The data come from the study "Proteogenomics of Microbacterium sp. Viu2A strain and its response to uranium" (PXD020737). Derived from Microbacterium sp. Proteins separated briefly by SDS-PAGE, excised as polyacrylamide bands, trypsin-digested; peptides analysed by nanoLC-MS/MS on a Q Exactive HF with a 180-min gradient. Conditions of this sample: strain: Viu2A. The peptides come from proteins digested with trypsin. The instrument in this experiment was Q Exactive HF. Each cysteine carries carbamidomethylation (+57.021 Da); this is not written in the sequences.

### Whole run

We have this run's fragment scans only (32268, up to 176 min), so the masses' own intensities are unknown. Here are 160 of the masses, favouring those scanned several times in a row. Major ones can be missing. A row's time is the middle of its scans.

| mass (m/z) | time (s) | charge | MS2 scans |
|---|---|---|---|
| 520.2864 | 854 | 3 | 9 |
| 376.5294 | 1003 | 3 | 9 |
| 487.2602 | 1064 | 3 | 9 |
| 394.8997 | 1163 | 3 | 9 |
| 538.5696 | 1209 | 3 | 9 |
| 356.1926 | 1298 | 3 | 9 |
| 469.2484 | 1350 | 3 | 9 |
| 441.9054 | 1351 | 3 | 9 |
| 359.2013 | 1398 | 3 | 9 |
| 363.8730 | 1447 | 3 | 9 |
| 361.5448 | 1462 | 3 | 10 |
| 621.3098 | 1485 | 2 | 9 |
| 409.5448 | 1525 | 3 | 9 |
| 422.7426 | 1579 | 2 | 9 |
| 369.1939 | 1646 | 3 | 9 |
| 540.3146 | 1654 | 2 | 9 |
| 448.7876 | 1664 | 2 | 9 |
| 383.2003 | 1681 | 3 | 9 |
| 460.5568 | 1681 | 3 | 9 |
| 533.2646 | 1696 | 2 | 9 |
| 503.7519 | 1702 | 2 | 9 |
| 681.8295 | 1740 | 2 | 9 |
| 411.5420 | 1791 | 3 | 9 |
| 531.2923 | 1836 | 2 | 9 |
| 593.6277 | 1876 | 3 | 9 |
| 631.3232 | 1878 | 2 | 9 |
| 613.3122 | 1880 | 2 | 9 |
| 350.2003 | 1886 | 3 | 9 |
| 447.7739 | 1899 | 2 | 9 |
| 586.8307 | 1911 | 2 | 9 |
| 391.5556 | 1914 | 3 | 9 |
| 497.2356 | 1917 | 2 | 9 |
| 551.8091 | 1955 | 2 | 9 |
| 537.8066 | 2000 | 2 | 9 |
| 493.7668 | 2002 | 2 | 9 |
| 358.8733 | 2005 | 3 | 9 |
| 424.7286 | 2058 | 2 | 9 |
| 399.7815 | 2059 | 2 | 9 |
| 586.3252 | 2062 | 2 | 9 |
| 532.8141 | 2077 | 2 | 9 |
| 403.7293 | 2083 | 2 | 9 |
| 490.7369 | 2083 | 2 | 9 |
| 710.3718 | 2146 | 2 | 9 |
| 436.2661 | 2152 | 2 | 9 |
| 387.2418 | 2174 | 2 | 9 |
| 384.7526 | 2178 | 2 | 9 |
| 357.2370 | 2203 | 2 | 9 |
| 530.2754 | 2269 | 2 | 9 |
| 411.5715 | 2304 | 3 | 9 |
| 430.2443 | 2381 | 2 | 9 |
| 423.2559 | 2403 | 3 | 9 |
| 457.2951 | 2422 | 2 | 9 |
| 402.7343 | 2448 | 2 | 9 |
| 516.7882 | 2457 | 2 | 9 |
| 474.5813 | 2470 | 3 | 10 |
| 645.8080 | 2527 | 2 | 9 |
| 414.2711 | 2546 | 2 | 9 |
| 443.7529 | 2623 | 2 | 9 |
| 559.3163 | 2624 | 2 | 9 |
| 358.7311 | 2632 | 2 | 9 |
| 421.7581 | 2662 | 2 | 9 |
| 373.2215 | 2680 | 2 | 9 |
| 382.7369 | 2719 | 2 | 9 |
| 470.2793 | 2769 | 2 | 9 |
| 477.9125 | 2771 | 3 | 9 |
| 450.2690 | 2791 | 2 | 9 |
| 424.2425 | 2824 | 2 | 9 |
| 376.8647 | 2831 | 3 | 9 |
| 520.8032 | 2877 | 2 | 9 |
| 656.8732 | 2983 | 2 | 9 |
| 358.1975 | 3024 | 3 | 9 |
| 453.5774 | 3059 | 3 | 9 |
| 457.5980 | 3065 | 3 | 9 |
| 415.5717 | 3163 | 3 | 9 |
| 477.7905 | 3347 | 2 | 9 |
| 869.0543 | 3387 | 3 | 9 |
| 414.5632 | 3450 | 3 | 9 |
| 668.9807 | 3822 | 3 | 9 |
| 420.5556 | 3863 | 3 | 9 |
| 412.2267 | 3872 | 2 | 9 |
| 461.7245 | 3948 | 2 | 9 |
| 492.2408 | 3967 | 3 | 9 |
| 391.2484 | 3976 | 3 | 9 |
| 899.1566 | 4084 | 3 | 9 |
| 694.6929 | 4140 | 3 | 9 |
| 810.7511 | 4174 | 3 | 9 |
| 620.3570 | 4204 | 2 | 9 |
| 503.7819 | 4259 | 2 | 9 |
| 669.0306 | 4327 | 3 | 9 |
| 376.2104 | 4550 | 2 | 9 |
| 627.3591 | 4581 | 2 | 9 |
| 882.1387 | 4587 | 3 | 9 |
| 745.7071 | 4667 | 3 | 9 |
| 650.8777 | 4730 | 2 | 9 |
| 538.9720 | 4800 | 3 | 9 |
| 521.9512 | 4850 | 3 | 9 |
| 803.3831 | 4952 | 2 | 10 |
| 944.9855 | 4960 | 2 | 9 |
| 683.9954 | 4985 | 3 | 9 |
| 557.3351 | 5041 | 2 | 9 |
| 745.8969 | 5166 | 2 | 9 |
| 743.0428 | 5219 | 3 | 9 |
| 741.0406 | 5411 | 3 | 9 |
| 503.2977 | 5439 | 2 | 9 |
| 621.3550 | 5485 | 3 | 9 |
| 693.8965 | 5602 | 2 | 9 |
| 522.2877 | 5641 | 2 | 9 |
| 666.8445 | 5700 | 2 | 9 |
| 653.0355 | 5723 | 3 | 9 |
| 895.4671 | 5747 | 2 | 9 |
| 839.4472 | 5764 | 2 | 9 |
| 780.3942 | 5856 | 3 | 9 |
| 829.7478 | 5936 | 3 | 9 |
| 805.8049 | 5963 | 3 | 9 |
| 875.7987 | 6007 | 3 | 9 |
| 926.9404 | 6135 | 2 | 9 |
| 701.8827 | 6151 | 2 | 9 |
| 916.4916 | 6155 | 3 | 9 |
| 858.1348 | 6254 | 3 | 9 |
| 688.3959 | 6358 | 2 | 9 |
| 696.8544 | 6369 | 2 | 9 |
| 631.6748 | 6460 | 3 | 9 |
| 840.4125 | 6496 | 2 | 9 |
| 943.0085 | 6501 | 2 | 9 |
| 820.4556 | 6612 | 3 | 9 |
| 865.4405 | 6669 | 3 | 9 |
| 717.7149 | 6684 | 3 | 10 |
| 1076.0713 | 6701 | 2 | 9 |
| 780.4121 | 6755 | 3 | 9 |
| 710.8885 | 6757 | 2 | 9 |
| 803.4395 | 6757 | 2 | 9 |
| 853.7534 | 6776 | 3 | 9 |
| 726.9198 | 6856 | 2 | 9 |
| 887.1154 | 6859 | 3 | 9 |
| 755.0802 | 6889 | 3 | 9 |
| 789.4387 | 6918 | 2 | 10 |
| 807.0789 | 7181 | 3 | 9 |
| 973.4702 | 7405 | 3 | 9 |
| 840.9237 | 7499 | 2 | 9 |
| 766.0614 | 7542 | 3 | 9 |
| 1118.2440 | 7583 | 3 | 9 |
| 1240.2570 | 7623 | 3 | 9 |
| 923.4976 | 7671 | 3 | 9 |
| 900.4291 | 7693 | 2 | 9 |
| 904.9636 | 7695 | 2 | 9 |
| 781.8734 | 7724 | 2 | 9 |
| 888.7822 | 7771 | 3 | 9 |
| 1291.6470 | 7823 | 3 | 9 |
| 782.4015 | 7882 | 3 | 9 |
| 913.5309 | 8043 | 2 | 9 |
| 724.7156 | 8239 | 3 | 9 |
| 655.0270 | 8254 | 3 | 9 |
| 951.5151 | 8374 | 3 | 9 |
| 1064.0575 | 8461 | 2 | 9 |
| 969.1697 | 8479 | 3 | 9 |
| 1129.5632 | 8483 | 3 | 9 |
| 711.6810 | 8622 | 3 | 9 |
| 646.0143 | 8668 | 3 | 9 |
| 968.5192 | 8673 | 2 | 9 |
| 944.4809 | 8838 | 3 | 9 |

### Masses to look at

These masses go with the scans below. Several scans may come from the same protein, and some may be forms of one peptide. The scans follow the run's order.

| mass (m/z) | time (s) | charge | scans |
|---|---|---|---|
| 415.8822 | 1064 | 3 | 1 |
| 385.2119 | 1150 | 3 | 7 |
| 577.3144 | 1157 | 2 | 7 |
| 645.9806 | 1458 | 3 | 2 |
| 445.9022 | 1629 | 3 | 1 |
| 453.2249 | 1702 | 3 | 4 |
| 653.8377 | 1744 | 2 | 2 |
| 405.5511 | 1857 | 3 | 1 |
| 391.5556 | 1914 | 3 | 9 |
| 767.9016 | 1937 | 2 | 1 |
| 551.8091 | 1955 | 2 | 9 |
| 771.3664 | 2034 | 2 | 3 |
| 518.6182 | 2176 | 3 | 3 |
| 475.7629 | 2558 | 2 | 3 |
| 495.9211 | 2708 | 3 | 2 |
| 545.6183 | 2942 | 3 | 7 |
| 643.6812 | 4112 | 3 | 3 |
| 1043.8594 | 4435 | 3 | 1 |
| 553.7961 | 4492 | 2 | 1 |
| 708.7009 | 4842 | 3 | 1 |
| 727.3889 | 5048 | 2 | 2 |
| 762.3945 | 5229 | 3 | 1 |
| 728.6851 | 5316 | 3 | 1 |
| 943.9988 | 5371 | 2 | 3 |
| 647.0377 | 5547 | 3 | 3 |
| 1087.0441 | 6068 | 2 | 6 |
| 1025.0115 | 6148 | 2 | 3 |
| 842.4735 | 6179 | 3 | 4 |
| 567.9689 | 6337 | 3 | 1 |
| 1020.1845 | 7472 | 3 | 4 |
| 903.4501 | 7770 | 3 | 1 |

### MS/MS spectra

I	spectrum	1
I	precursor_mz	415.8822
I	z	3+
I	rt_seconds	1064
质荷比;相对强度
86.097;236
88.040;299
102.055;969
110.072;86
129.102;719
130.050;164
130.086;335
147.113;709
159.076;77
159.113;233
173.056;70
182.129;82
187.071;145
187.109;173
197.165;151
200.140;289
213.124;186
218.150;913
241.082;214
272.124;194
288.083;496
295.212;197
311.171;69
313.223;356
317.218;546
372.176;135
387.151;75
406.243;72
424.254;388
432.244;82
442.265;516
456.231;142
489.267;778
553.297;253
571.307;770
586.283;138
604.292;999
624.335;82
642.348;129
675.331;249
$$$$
Ions assigned: {"147.113": "y1 +K", "218.150": "y2 +A", "317.218": "y3 +V", "159.113": "y3 2+", "432.244": "y4 +D", "489.267": "y5 +G", "604.292": "y6 +D", "675.331": "y7 +A", "200.140": "b2 +KA", "313.223": "b3 +L", "442.265": "b4 +E", "571.307": "b5 +E", "642.348": "b6 +A", "129.102": "y1-H2O", "130.086": "y1-NH3", "586.283": "y6-H2O", "182.129": "b2-H2O", "295.212": "b3-H2O", "424.254": "b4-H2O", "213.124": "b4-NH3 2+", "553.297": "b5-H2O", "624.335": "b6-H2O", "159.076": "int AD-CO", "173.056": "int DG", "187.071": "int AD", "272.124": "int GDV", "288.083": "int DGD", "372.176": "int LEE", "387.151": "int DGDV", "86.097": "immonium L/I", "88.040": "immonium D", "102.055": "immonium E"}
Candidates, best first:
1. KALEEADGDVAK (almost certain)

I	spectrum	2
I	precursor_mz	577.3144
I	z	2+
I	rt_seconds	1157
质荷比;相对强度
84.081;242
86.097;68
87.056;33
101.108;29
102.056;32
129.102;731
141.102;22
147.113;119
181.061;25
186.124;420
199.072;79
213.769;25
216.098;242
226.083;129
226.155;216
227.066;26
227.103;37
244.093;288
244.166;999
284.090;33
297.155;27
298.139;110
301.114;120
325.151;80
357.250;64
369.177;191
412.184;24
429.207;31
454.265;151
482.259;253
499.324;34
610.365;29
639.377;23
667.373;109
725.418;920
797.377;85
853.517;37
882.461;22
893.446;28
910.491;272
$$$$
Ions assigned: {"147.113": "y1 +K", "244.166": "y2 +P", "357.250": "y3 +L", "499.324": "y5 +AA", "725.418": "y7 +PE", "853.517": "y8 +K", "244.093": "b2 +NE", "301.114": "b3 +G", "429.207": "b4 +K", "797.377": "b8", "129.102": "y1-H2O", "226.155": "y2-H2O", "226.083": "b2-H2O", "227.066": "b2-NH3", "284.090": "b3-NH3", "412.184": "b4-NH3", "87.056": "a1", "216.098": "a2", "186.124": "int GK", "227.103": "int PE", "298.139": "int PEA", "369.177": "int PEAA", "482.259": "int PEAAL", "84.081": "immonium K-NH3", "86.097": "immonium L/I", "101.108": "immonium K", "102.056": "immonium E"}
Candidates, best first:
1. NEGKPEAALPK (almost certain)

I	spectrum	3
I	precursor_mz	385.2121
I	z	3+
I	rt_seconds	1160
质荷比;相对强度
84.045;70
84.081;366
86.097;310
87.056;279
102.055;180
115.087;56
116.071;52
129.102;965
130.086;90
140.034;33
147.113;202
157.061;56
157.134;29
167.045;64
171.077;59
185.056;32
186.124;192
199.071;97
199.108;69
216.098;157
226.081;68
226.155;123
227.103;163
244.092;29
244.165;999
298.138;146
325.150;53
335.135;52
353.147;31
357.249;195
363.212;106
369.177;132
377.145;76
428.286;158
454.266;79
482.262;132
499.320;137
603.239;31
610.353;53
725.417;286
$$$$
Same neutral mass as scan 2, in a different charge state and at about the same time. Shared peaks include scan 2's b2, y1, y2, y3, y5 and y7.
Ions assigned: {"147.113": "y1 +K", "244.165": "y2 +P", "357.249": "y3 +L", "428.286": "y4 +A", "499.320": "y5 +A", "725.417": "y7 +PE", "363.212": "y7 2+", "244.092": "b2 +NE", "129.102": "y1-H2O", "130.086": "y1-NH3", "226.155": "y2-H2O", "610.353": "y6-H2O", "226.081": "b2-H2O", "87.056": "a1", "216.098": "a2", "186.124": "int GK", "199.108": "int PE-CO", "227.103": "int PE", "298.138": "int PEA", "369.177": "int PEAA", "482.262": "int PEAAL", "84.045": "immonium E-H2O", "84.081": "immonium K-NH3", "86.097": "immonium L/I", "102.055": "immonium E"}
Candidates, best first:
1. NEGKPEAALPK (almost certain)

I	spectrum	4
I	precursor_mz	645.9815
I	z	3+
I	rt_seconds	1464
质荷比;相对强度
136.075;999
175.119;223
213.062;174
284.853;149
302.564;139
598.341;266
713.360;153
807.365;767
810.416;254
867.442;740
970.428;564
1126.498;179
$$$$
Ions assigned: {"175.119": "y1 +R", "598.341": "y5", "713.360": "y6 +D", "810.416": "y7 +P", "867.442": "y8 +G", "807.365": "b7", "970.428": "b8 +Y", "1126.498": "b10 +VG", "136.075": "immonium Y"}
Candidates, best first:
1. YREGDSVYVGPDGKTHR (highly likely)

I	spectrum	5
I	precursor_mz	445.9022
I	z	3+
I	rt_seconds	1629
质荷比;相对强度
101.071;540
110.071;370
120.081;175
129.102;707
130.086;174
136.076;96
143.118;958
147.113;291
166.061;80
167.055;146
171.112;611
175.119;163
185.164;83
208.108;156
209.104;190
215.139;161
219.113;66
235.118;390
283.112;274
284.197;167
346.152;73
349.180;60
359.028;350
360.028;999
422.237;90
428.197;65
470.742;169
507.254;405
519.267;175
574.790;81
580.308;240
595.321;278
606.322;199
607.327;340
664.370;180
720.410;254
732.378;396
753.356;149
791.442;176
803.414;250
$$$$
Ions assigned: {"175.119": "y1 +R", "349.180": "y3 +SS", "595.321": "y5 +FV", "732.378": "y6 +H", "803.414": "y7 +A", "470.742": "y8 2+ +H", "519.267": "y9 2+ +P", "171.112": "b2 +GL", "143.118": "a2", "101.071": "immonium Q", "110.071": "immonium H", "120.081": "immonium F"}
Candidates, best first:
1. GLQPHAHFVSSR (almost certain)

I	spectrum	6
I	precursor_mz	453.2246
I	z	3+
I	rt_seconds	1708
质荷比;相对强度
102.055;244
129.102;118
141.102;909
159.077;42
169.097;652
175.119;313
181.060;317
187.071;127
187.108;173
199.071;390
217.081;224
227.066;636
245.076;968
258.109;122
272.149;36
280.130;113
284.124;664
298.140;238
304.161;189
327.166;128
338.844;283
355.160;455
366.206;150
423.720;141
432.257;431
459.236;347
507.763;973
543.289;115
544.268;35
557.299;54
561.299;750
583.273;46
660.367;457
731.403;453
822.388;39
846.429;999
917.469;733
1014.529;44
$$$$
Ions assigned: {"175.119": "y1 +R", "304.161": "y2 +E", "432.257": "y3 +K", "561.299": "y4 +E", "660.367": "y5 +V", "731.403": "y6 +A", "366.206": "y6 2+", "846.429": "y7 +D", "423.720": "y7 2+", "917.469": "y8 +A", "459.236": "y8 2+", "1014.529": "y9 +P", "507.763": "y9 2+", "338.844": "y9 3+", "557.299": "y10 2+ +V", "245.076": "b2 +ED", "543.289": "y4-H2O", "544.268": "y4-NH3", "272.149": "y4-H2O 2+", "227.066": "b2-H2O", "583.273": "b11-H2O 2+", "102.055": "a1", "217.081": "a2", "141.102": "int PA-CO", "159.077": "int AD-CO", "169.097": "int PA", "187.071": "int AD", "258.109": "int ADA", "284.124": "int PAD", "355.160": "int PADA"}
Candidates, best first:
1. EDVPADAVEKER (almost certain)

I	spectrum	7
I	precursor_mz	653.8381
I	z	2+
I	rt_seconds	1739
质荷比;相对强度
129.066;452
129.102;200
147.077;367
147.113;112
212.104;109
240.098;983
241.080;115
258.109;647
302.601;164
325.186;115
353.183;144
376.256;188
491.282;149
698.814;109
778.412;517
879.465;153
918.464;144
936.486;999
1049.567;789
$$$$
Ions assigned: {"147.113": "y1 +K", "376.256": "y3 +TK", "491.282": "y4 +D", "778.412": "y7 +GMV", "879.465": "y8 +T", "936.486": "y9 +G", "1049.567": "y10 +L", "258.109": "b2 +EQ", "129.102": "y1-H2O", "918.464": "y9-H2O", "240.098": "b2-H2O", "241.080": "b2-NH3", "353.183": "b3-H2O"}
Candidates, best first:
1. EQLGTGMVDTKK (almost certain)

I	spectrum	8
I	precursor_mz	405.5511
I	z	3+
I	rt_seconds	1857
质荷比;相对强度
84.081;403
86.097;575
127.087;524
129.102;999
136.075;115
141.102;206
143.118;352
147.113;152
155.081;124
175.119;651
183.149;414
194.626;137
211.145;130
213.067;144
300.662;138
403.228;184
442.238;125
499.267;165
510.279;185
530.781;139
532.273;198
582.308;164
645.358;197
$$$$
Ions assigned: {"175.119": "y1 +R", "403.228": "y3 +LD", "532.273": "y4 +E", "645.358": "y5 +I", "530.781": "y9 2+", "155.081": "b2 +GP", "127.087": "a2", "84.081": "immonium K-NH3", "86.097": "immonium L/I"}
Candidates, best first:
1. GPGETKIELDR (almost certain)

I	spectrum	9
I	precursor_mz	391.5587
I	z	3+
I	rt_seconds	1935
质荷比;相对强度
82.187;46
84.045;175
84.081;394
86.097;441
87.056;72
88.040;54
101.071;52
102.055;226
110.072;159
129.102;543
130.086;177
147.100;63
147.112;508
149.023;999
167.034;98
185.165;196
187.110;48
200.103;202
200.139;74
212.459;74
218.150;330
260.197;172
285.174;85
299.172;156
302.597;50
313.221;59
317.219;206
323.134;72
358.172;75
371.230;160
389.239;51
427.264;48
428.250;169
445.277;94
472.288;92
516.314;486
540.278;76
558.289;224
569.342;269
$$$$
Ions assigned: {"147.112": "y1 +K", "218.150": "y2 +A", "317.219": "y3 +V", "445.277": "y4 +Q", "516.314": "y5 +A", "358.172": "b3 +DNK", "558.289": "b5 +LS", "129.102": "y1-H2O", "130.086": "y1-NH3", "200.139": "y2-H2O", "427.264": "y4-H2O", "428.250": "y4-NH3", "540.278": "b5-H2O", "88.040": "a1", "299.172": "int VAQ", "371.230": "int LSVA", "84.045": "immonium Q-NH3", "84.081": "immonium K-NH3", "86.097": "immonium L/I", "87.056": "immonium N", "101.071": "immonium Q"}
Candidates, best first:
1. DNKLSVAQVAK (almost certain)

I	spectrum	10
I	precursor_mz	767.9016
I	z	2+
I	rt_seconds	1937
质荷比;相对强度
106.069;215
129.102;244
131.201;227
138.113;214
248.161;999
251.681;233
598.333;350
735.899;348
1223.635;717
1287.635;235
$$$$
Ions assigned: {"248.161": "y2 +TK", "598.333": "b5", "1287.635": "b12", "129.102": "y1-H2O", "1223.635": "b12-CH4SO", "735.899": "p-CH4SO 2+"}
Candidates, best first:
1. ALREQLGTGM(+15.99)VDTK (about even)

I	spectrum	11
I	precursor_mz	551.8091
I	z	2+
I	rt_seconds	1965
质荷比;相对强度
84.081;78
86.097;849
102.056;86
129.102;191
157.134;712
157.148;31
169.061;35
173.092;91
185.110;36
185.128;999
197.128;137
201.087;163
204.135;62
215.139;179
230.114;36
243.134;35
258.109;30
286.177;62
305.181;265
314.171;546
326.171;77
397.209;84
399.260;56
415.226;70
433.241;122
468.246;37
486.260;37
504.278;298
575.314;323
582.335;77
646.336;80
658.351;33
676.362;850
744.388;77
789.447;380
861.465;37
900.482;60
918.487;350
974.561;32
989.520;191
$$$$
Ions assigned: {"204.135": "y2 +GK", "305.181": "y3 +T", "433.241": "y4 +Q", "504.278": "y5 +A", "575.314": "y6 +A", "676.362": "y7 +T", "789.447": "y8 +I", "918.487": "y9 +E", "989.520": "y10 +A", "185.128": "b2 +LA", "314.171": "b3 +E", "129.102": "y1-H2O", "415.226": "y4-H2O", "658.351": "y7-H2O", "900.482": "y9-H2O", "157.134": "a2", "286.177": "a3", "173.092": "int TA", "197.128": "int IT-H2O", "201.087": "int AE", "215.139": "int IT", "230.114": "int QT", "243.134": "int EI", "84.081": "immonium K-NH3", "86.097": "immonium L/I", "102.056": "immonium E"}
Candidates, best first:
1. LAEITAAQTGK (almost certain)

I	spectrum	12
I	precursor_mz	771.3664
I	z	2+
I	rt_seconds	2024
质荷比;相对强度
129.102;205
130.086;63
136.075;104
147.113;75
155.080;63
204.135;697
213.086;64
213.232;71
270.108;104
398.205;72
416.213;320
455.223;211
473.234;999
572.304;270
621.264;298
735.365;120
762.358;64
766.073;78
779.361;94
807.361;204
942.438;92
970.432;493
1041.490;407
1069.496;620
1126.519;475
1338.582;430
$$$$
Relative to scan 4, the neutral mass is about 394.20 Da lighter. The peaks in common include scan 4's b7, b8 and b10. Shifted by that mass: scan 4's y5 to 204.135 (y2 here), y7 to 416.213 (y4 here), y8 to 473.234 (y5 here).
Ions assigned: {"147.113": "y1 +K", "204.135": "y2 +G", "416.213": "y4 +PD", "473.234": "y5 +G", "572.304": "y6 +V", "735.365": "y7 +Y", "621.264": "b5", "807.361": "b7 +SV", "970.432": "b8 +Y", "1069.496": "b9 +V", "1126.519": "b10 +G", "1338.582": "b12 +PD", "129.102": "y1-H2O", "130.086": "y1-NH3", "398.205": "y4-H2O", "455.223": "y5-H2O", "942.438": "a8", "762.358": "p-H2O 2+", "155.080": "int GP", "213.086": "int PD", "270.108": "int GPD", "136.075": "immonium Y"}
Candidates, best first:
1. YREGDSVYVGPDGK (almost certain)

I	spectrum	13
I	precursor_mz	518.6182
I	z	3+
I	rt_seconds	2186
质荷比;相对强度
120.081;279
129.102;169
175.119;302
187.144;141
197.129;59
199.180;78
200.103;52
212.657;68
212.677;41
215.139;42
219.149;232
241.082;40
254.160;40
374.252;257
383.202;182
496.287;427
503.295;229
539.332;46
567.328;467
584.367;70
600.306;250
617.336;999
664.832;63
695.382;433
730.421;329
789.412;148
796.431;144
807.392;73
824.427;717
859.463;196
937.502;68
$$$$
Ions assigned: {"175.119": "y1 +R", "374.252": "y3 +AK", "503.295": "y4 +E", "617.336": "y5 +N", "730.421": "y6 +I", "859.463": "y7 +E", "254.160": "b2 +RP", "383.202": "b3 +E", "496.287": "b4 +L", "567.328": "b5 +A", "695.382": "b6 +Q", "824.427": "b7 +E", "937.502": "b8 +I", "600.306": "y5-NH3", "807.392": "b7-NH3", "539.332": "a5", "796.431": "a7", "200.103": "int AQ"}
Candidates, best first:
1. RPELAQEINEAKR (almost certain)

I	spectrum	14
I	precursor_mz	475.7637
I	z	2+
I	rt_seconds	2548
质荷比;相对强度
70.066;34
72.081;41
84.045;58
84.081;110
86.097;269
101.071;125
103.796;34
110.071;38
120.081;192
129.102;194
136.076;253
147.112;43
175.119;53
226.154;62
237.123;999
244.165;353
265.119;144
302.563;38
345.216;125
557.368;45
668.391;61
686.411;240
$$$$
Ions assigned: {"147.112": "y1 +K", "244.165": "y2 +P", "345.216": "y3 +T", "557.368": "y5 +VL", "686.411": "y6 +E", "265.119": "b2 +TY", "129.102": "y1-H2O", "226.154": "y2-H2O", "668.391": "y6-H2O", "237.123": "a2", "70.066": "immonium P", "72.081": "immonium V", "84.045": "immonium E-H2O", "84.081": "immonium K-NH3", "86.097": "immonium L/I", "136.076": "immonium Y"}
Candidates, best first:
1. TYEVLTPK (almost certain)

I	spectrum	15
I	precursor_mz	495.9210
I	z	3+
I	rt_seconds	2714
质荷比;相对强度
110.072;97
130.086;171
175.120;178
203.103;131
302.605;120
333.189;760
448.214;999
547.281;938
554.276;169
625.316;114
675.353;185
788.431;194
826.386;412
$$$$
Ions assigned: {"175.120": "y1 +R", "333.189": "y3 +AS", "448.214": "y4 +D", "547.281": "y5 +V", "554.276": "b5", "625.316": "b6 +A", "826.386": "b8 +SN", "110.072": "immonium H"}
Candidates, best first:
1. M(+15.99)GHLVASNIVDASR (almost certain)

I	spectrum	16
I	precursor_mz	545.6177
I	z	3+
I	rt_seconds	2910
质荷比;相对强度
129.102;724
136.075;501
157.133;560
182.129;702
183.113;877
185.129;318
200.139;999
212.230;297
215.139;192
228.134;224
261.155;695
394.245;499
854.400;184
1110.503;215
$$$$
Ions assigned: {"261.155": "y2 +NK", "1110.503": "y9", "228.134": "b2 +QV", "129.102": "y1-H2O", "394.245": "b4-H2O", "200.139": "a2", "157.133": "int AL-CO", "185.129": "int AL", "136.075": "immonium Y"}
Candidates, best first:
1. QVALLEQDYAKDNK (about even)

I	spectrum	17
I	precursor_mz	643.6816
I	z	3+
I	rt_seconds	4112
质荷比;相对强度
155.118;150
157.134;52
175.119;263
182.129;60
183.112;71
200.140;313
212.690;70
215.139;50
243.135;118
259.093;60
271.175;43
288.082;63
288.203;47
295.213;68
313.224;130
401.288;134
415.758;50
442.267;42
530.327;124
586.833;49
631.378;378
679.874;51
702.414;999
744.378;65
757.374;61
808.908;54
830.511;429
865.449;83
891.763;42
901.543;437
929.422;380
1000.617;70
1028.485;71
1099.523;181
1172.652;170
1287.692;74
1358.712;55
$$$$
Against scan 1, the neutral mass is about 683.40 Da heavier. The peaks in common include scan 1's b2, b3 and b4. Moved by the same mass: that scan's y1 to 830.511 (y7 here), y2 to 901.543 (y8 here), y3 to 1000.617 (y9 here), y5 to 1172.652 (y11 here), y6 to 1287.692 (y12 here).
Ions assigned: {"175.119": "y1 +R", "288.203": "y2 +L", "401.288": "y3 +I", "530.327": "y4 +E", "631.378": "y5 +T", "702.414": "y6 +A", "830.511": "y7 +K", "415.758": "y7 2+", "901.543": "y8 +A", "1000.617": "y9 +V", "1172.652": "y11 +GD", "586.833": "y11 2+", "1287.692": "y12 +D", "1358.712": "y13 +A", "679.874": "y13 2+", "744.378": "y14 2+ +E", "808.908": "y15 2+ +E", "865.449": "y16 2+ +L", "200.140": "b2 +KA", "313.224": "b3 +L", "442.267": "b4 +E", "757.374": "b7 +EAD", "929.422": "b9 +GD", "1028.485": "b10 +V", "1099.523": "b11 +A", "271.175": "y2-NH3", "182.129": "b2-H2O", "183.112": "b2-NH3", "295.213": "b3-H2O", "215.139": "int LE-CO", "243.135": "int LE", "259.093": "int EE", "288.082": "int DGD"}
Candidates, best first:
1. KALEEADGDVAKATEILR (almost certain)

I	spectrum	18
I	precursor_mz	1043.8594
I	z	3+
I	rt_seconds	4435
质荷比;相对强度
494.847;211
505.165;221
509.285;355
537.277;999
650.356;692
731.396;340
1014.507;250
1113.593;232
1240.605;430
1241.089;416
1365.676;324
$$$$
Ions assigned: {"731.396": "y6", "1014.507": "y9 +PAD", "1113.593": "y10 +V", "1240.605": "y22 2+", "1365.676": "y24 2+ +HI", "537.277": "b5", "650.356": "b6 +I", "509.285": "a5"}
Candidates, best first:
1. SIAQHISFANPSYLSREDVPADAVEKER (about even)

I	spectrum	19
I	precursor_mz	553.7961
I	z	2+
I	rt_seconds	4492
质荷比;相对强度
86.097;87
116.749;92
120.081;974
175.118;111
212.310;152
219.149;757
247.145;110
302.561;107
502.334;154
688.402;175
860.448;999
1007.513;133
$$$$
Ions assigned: {"175.118": "y1 +R", "502.334": "y4 +LLT", "688.402": "y6 +AD", "860.448": "y8 +GD", "1007.513": "y9 +F", "247.145": "b2 +VF", "219.149": "a2", "86.097": "immonium L/I", "120.081": "immonium F"}
Candidates, best first:
1. VFGDADLLTR (almost certain)

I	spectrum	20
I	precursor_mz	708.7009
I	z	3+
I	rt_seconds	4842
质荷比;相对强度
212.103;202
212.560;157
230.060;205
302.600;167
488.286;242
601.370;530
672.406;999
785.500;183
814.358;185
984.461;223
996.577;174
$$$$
Ions assigned: {"488.286": "y4", "601.370": "y5 +L", "672.406": "y6 +A", "785.500": "y7 +L", "996.577": "y9 +PN", "814.358": "b7", "984.461": "b9 +VA", "212.103": "int PN"}
Candidates, best first:
1. CDPDRVAVASGPNLALEIAR (highly likely)

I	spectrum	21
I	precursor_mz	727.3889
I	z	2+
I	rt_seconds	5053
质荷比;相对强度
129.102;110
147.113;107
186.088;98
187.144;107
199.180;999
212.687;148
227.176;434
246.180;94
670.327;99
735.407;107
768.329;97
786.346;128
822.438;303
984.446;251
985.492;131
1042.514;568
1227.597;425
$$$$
Ions assigned: {"147.113": "y1 +K", "246.180": "y2 +V", "735.407": "y6", "822.438": "y7 +S", "985.492": "y8 +Y", "1042.514": "y9 +G", "1227.597": "y11 +GQ", "227.176": "b2 +LL", "129.102": "y1-H2O", "199.180": "a2", "186.088": "int GQ"}
Candidates, best first:
1. LLGQGYSFQDVVK (almost certain)

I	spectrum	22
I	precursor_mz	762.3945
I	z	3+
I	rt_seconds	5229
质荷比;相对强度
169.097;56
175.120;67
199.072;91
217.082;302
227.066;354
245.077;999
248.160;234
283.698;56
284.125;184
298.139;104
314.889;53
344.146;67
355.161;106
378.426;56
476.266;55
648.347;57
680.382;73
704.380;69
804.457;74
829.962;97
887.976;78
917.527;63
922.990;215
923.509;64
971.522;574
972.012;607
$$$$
Relative to scan 6, the neutral mass is about 927.51 Da heavier. Shared peaks include scan 6's b2 and y1. Moved by the same mass, divided by the ion's charge: that scan's y6 2+ to 829.962 (y14 2+ here), y8 2+ to 922.990 (y16 2+ here), y9 2+ to 971.522 (y17 2+ here).
Ions assigned: {"175.120": "y1 +R", "704.380": "y6", "680.382": "y11 2+", "829.962": "y14 2+ +AVE", "922.990": "y16 2+ +AD", "971.522": "y17 2+ +P", "245.077": "b2 +ED", "344.146": "b3 +V", "227.066": "b2-H2O", "217.082": "a2", "169.097": "int PA", "284.125": "int PAD", "355.161": "int PADA"}
Candidates, best first:
1. EDVPADAVEKEREIVTEISR (highly likely)

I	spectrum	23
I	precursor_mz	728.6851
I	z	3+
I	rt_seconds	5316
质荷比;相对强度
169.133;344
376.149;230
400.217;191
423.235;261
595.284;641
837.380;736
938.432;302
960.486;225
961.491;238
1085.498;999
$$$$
Ions assigned: {"423.235": "y3 +TFR", "595.284": "y5 +GD", "837.380": "y7 +NQ", "938.432": "y8 +T", "1085.498": "y9 +F", "400.217": "b4", "376.149": "int PDY"}
Candidates, best first:
1. TGLQPDYAGPVFTNQGDTFR (highly likely)

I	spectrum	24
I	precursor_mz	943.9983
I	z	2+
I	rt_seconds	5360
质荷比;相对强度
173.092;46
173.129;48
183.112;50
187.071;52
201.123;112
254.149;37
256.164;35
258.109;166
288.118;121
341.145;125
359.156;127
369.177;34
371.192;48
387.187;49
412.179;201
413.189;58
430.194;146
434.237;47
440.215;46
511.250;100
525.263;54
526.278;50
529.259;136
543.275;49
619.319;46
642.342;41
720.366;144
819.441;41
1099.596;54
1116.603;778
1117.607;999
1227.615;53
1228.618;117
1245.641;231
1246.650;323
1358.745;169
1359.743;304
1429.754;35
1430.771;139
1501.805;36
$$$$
Ions assigned: {"434.237": "y3 +TWK", "619.319": "y5 +NA", "720.366": "y6 +T", "819.441": "y7 +V", "1116.603": "y10 +PSL", "1245.641": "y11 +E", "1358.745": "y12 +L", "1429.754": "y13 +A", "201.123": "b2 +VT", "387.187": "b4 +AD", "529.259": "b6 +AA", "642.342": "b7 +L", "1227.615": "y11-H2O", "1228.618": "y11-NH3", "183.112": "b2-H2O", "254.149": "b3-H2O", "369.177": "b4-H2O", "440.215": "b5-H2O", "511.250": "b6-H2O", "173.129": "a2", "173.092": "int TA", "187.071": "int AD", "256.164": "int AAL", "258.109": "int ADA", "288.118": "int TAD", "359.156": "int TADA", "371.192": "int DAAL", "1117.607": "y10 13C", "1246.650": "y11 13C"}
Candidates, best first:
1. VTADAALEPSLVTNATWK (almost certain)

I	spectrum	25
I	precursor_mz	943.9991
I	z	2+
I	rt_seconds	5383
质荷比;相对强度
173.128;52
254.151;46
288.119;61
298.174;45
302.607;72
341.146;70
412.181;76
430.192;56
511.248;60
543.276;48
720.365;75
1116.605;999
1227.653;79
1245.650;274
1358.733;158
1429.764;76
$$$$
Same precursor as scan 24 and at about the same time. The peaks in common include scan 24's y6, y10, y11, y12 and y13.
Ions assigned: {"720.365": "y6", "1116.605": "y10", "1245.650": "y11 +E", "1358.733": "y12 +L", "1429.764": "y13 +A", "254.151": "b3-H2O", "511.248": "b6-H2O", "173.128": "a2", "288.119": "int TAD", "298.174": "int PSL"}
Candidates, best first:
1. VTADAALEPSLVTNATWK (highly likely)

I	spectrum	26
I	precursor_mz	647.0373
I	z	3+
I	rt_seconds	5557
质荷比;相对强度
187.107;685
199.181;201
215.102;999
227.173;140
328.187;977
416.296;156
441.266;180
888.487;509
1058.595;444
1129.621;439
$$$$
Ions assigned: {"416.296": "y3 +LRK", "888.487": "y8", "1058.595": "y10 +GL", "1129.621": "y11 +A", "215.102": "b2 +DV", "328.187": "b3 +L", "441.266": "b4 +I", "187.107": "a2", "199.181": "int LI-CO", "227.173": "int LI"}
Candidates, best first:
1. DVLIIGAGAAGLTAANDLRK (highly likely)

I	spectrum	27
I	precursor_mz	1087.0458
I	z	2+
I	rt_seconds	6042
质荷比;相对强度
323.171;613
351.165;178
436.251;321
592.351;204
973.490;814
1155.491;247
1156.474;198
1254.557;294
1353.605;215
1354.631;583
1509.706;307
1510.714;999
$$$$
Ions assigned: {"1155.491": "y11", "1254.557": "y12 +V", "1353.605": "y13 +V", "1509.706": "y15 +GV", "323.171": "int PPQ"}
Candidates, best first:
1. DLPPQIGVVVAYSGDDAETAR (about even)

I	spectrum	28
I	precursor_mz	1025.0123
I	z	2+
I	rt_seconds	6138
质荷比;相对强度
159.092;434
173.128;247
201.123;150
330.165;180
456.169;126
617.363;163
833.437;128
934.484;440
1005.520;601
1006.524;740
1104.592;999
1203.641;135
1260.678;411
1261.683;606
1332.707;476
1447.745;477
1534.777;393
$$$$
Ions assigned: {"617.363": "y5", "833.437": "y7 +TD", "934.484": "y8 +T", "1005.520": "y9 +A", "1104.592": "y10 +V", "1260.678": "y12 +GV", "201.123": "b2 +SL", "330.165": "b3 +E", "173.128": "a2", "159.092": "immonium W", "1006.524": "y9 13C", "1261.683": "y12 13C"}
Candidates, best first:
1. SLEWSDAGVVATTDELTVR (almost certain)

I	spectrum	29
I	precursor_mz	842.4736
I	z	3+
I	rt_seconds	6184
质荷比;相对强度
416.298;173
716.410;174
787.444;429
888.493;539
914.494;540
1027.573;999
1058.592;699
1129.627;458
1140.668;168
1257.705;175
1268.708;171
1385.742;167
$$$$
Compared with scan 26, this peptide measures about 586.31 Da heavier. The peaks in common include scan 26's y3, y8, y10 and y11. Shifted by that mass: scan 26's b3 to 914.494 (b8 here), b4 to 1027.573 (b9 here).
Ions assigned: {"416.298": "y3 +LRK", "716.410": "y6 +AND", "787.444": "y7 +A", "888.493": "y8 +T", "1058.592": "y10 +GL", "1129.627": "y11 +A", "1257.705": "y13 +GA", "1385.742": "y15 +GA", "914.494": "b8", "1027.573": "b9 +I", "1140.668": "b10 +I", "1268.708": "b12 +GA"}
Candidates, best first:
1. SEITRDVLIIGAGAAGLTAANDLRK (highly likely)

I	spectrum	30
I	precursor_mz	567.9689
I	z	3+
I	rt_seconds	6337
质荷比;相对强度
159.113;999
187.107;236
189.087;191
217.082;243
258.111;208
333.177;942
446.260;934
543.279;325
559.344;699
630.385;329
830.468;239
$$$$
Ions assigned: {"333.177": "y3 +GEK", "446.260": "y4 +I", "559.344": "y5 +I", "630.385": "y6 +A", "830.468": "y8 +EA", "187.107": "b2 +SV", "543.279": "b5 +EQV", "159.113": "a2", "189.087": "int SE-CO", "217.082": "int SE", "258.111": "int EQ"}
Candidates, best first:
1. SVEQVISEEAAIIGEK (highly likely)

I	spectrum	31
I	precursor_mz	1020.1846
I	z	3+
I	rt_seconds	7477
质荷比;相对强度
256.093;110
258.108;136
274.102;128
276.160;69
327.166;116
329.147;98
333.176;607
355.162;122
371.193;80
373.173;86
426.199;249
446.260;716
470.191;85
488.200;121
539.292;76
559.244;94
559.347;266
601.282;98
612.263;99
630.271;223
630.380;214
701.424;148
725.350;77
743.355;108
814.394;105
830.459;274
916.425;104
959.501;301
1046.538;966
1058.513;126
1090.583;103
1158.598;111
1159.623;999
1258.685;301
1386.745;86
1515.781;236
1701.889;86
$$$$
Relative to scan 30, this peptide measures about 1356.65 Da heavier. The peaks in common include that scan's y3, y4, y5, y6 and y8.
Ions assigned: {"333.176": "y3 +GEK", "446.260": "y4 +I", "559.347": "y5 +I", "630.380": "y6 +A", "701.424": "y7 +A", "830.459": "y8 +E", "959.501": "y9 +E", "1046.538": "y10 +S", "1159.623": "y11 +I", "1258.685": "y12 +V", "1386.745": "y13 +Q", "1515.781": "y14 +E", "1701.889": "y16 +SV", "1158.598": "y23 2+", "274.102": "b3 +ADS", "373.173": "b4 +V", "488.200": "b5 +D", "630.271": "b7 +AA", "743.355": "b8 +L", "814.394": "b9 +A", "256.093": "b3-H2O", "355.162": "b4-H2O", "470.191": "b5-H2O", "612.263": "b7-H2O", "725.350": "b8-H2O", "258.108": "int EQ", "371.193": "int DAAL"}
Candidates, best first:
1. ADSVDAALAATAGDKSVEQVISEEAAIIGEK (almost certain)

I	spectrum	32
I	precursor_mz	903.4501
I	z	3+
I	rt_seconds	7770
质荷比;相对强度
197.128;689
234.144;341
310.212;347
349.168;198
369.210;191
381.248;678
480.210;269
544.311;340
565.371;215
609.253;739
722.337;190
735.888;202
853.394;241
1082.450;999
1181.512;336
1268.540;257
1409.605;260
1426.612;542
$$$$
Ions assigned: {"234.144": "y2 +SK", "349.168": "y3 +D", "480.210": "y4 +M", "609.253": "y5 +E", "722.337": "y6 +I", "1082.450": "y9 +NDM", "1181.512": "y10 +V", "1268.540": "y11 +S", "1426.612": "y13 +GT", "381.248": "b4", "565.371": "b6 +IA", "197.128": "int PV", "310.212": "int PVI", "369.210": "int PTVA", "544.311": "int PVIAY"}
Candidates, best first:
1. IAPVIAYPTVAWGTSVNDMIEMDSK (almost certain)

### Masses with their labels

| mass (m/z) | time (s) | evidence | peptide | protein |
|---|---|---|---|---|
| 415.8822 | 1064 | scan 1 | KALEEADGDVAK | tsf |
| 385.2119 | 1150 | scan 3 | NEGKPEAALPK | tsf |
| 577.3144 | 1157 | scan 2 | NEGKPEAALPK | tsf |
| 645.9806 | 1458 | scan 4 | YREGDSVYVGPDGKTHR | FAD-dependent oxidoreductase (A0ACD4B479) |
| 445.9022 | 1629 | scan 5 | GLQPHAHFVSSR | hflX |
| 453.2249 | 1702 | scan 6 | EDVPADAVEKER | tsf |
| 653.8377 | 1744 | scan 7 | EQLGTGMVDTKK | tsf |
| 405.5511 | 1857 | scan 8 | GPGETKIELDR | hflX |
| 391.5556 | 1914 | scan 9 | DNKLSVAQVAK | tsf |
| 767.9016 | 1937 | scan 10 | ALREQLGTGM(+15.99)VDTK (uncertain) | tsf, if the peptide is right |
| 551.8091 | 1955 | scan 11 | LAEITAAQTGK | ATP-dependent Clp protease proteolytic subunit (A0ACD4B9Y4) |
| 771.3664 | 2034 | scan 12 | YREGDSVYVGPDGK | FAD-dependent oxidoreductase (A0ACD4B479) |
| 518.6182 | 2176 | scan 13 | RPELAQEINEAKR | gpsA |
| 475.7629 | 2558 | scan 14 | TYEVLTPK | Aldehyde dehydrogenase family protein (A0ACD4BA04) |
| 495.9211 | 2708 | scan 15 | M(+15.99)GHLVASNIVDASR | FAD-dependent oxidoreductase (A0ACD4B479) |
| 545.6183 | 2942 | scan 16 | QVALLEQDYAKDNK (uncertain) | tsf, if the peptide is right |
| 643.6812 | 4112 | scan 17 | KALEEADGDVAKATEILR | tsf |
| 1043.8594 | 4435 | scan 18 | SIAQHISFANPSYLSREDVPADAVEKER (uncertain) | tsf, if the peptide is right |
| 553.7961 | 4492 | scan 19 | VFGDADLLTR | coaE |
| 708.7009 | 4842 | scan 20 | CDPDRVAVASGPNLALEIAR | gpsA |
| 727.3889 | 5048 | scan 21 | LLGQGYSFQDVVK | gpsA |
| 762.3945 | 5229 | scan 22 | EDVPADAVEKEREIVTEISR | tsf |
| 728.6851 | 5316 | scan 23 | TGLQPDYAGPVFTNQGDTFR | Isopeptide-forming domain-containing fimbrial protein (A0AAD3WZC3) |
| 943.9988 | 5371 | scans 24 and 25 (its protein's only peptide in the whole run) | VTADAALEPSLVTNATWK | SipW-cognate class signal peptide (A0AAD3X375) (rests on one peptide) |
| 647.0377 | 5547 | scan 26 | DVLIIGAGAAGLTAANDLRK | FAD-dependent oxidoreductase (A0ACD4B479) |
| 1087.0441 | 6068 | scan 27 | DLPPQIGVVVAYSGDDAETAR (uncertain) | tsf, if the peptide is right |
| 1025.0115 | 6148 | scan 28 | SLEWSDAGVVATTDELTVR | FAD-dependent oxidoreductase (A0ACD4B479) |
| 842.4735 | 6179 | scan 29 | SEITRDVLIIGAGAAGLTAANDLRK | FAD-dependent oxidoreductase (A0ACD4B479) |
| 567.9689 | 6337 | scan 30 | SVEQVISEEAAIIGEK | tsf |
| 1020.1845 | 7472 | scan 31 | ADSVDAALAATAGDKSVEQVISEEAAIIGEK | tsf |
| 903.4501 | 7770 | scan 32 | IAPVIAYPTVAWGTSVNDMIEMDSK | Iron-siderophore ABC transporter substrate-binding protein (A0AAD3X0G7) |

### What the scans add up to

- Scans 1, 2, 3, 6, 7, 9, 17, 22, 30 and 31: 9 peptides of Translation elongation factor Ts (tsf, A0ACD4B1G6, Microbacterium maritypicum). These scans cover residues 14-42, 105-135, 196-226 and 249-259 of its 275 residues. Scans 10, 16, 18 and 27 may belong here too.
- Scans 4, 12, 15, 26, 28 and 29: 6 peptides of FAD-dependent oxidoreductase (NMQ05_14310, A0ACD4B479, Microbacterium maritypicum). These scans cover residues 2-26, 83-99, 237-255 and 438-451 of its 460 residues.
- Scans 5 and 8: 2 peptides of GTPase HflX (hflX, A0AAD3X4J4, Microbacterium maritypicum). These scans cover residues 239-249 and 417-428 of its 503 residues.
- Scans 13, 20 and 21: 3 peptides of Glycerol-3-phosphate dehydrogenase [NAD(P)+] (gpsA, A0AAJ5SL08, Microbacterium maritypicum). These scans cover residues 42-54, 136-155 and 272-284 of its 377 residues.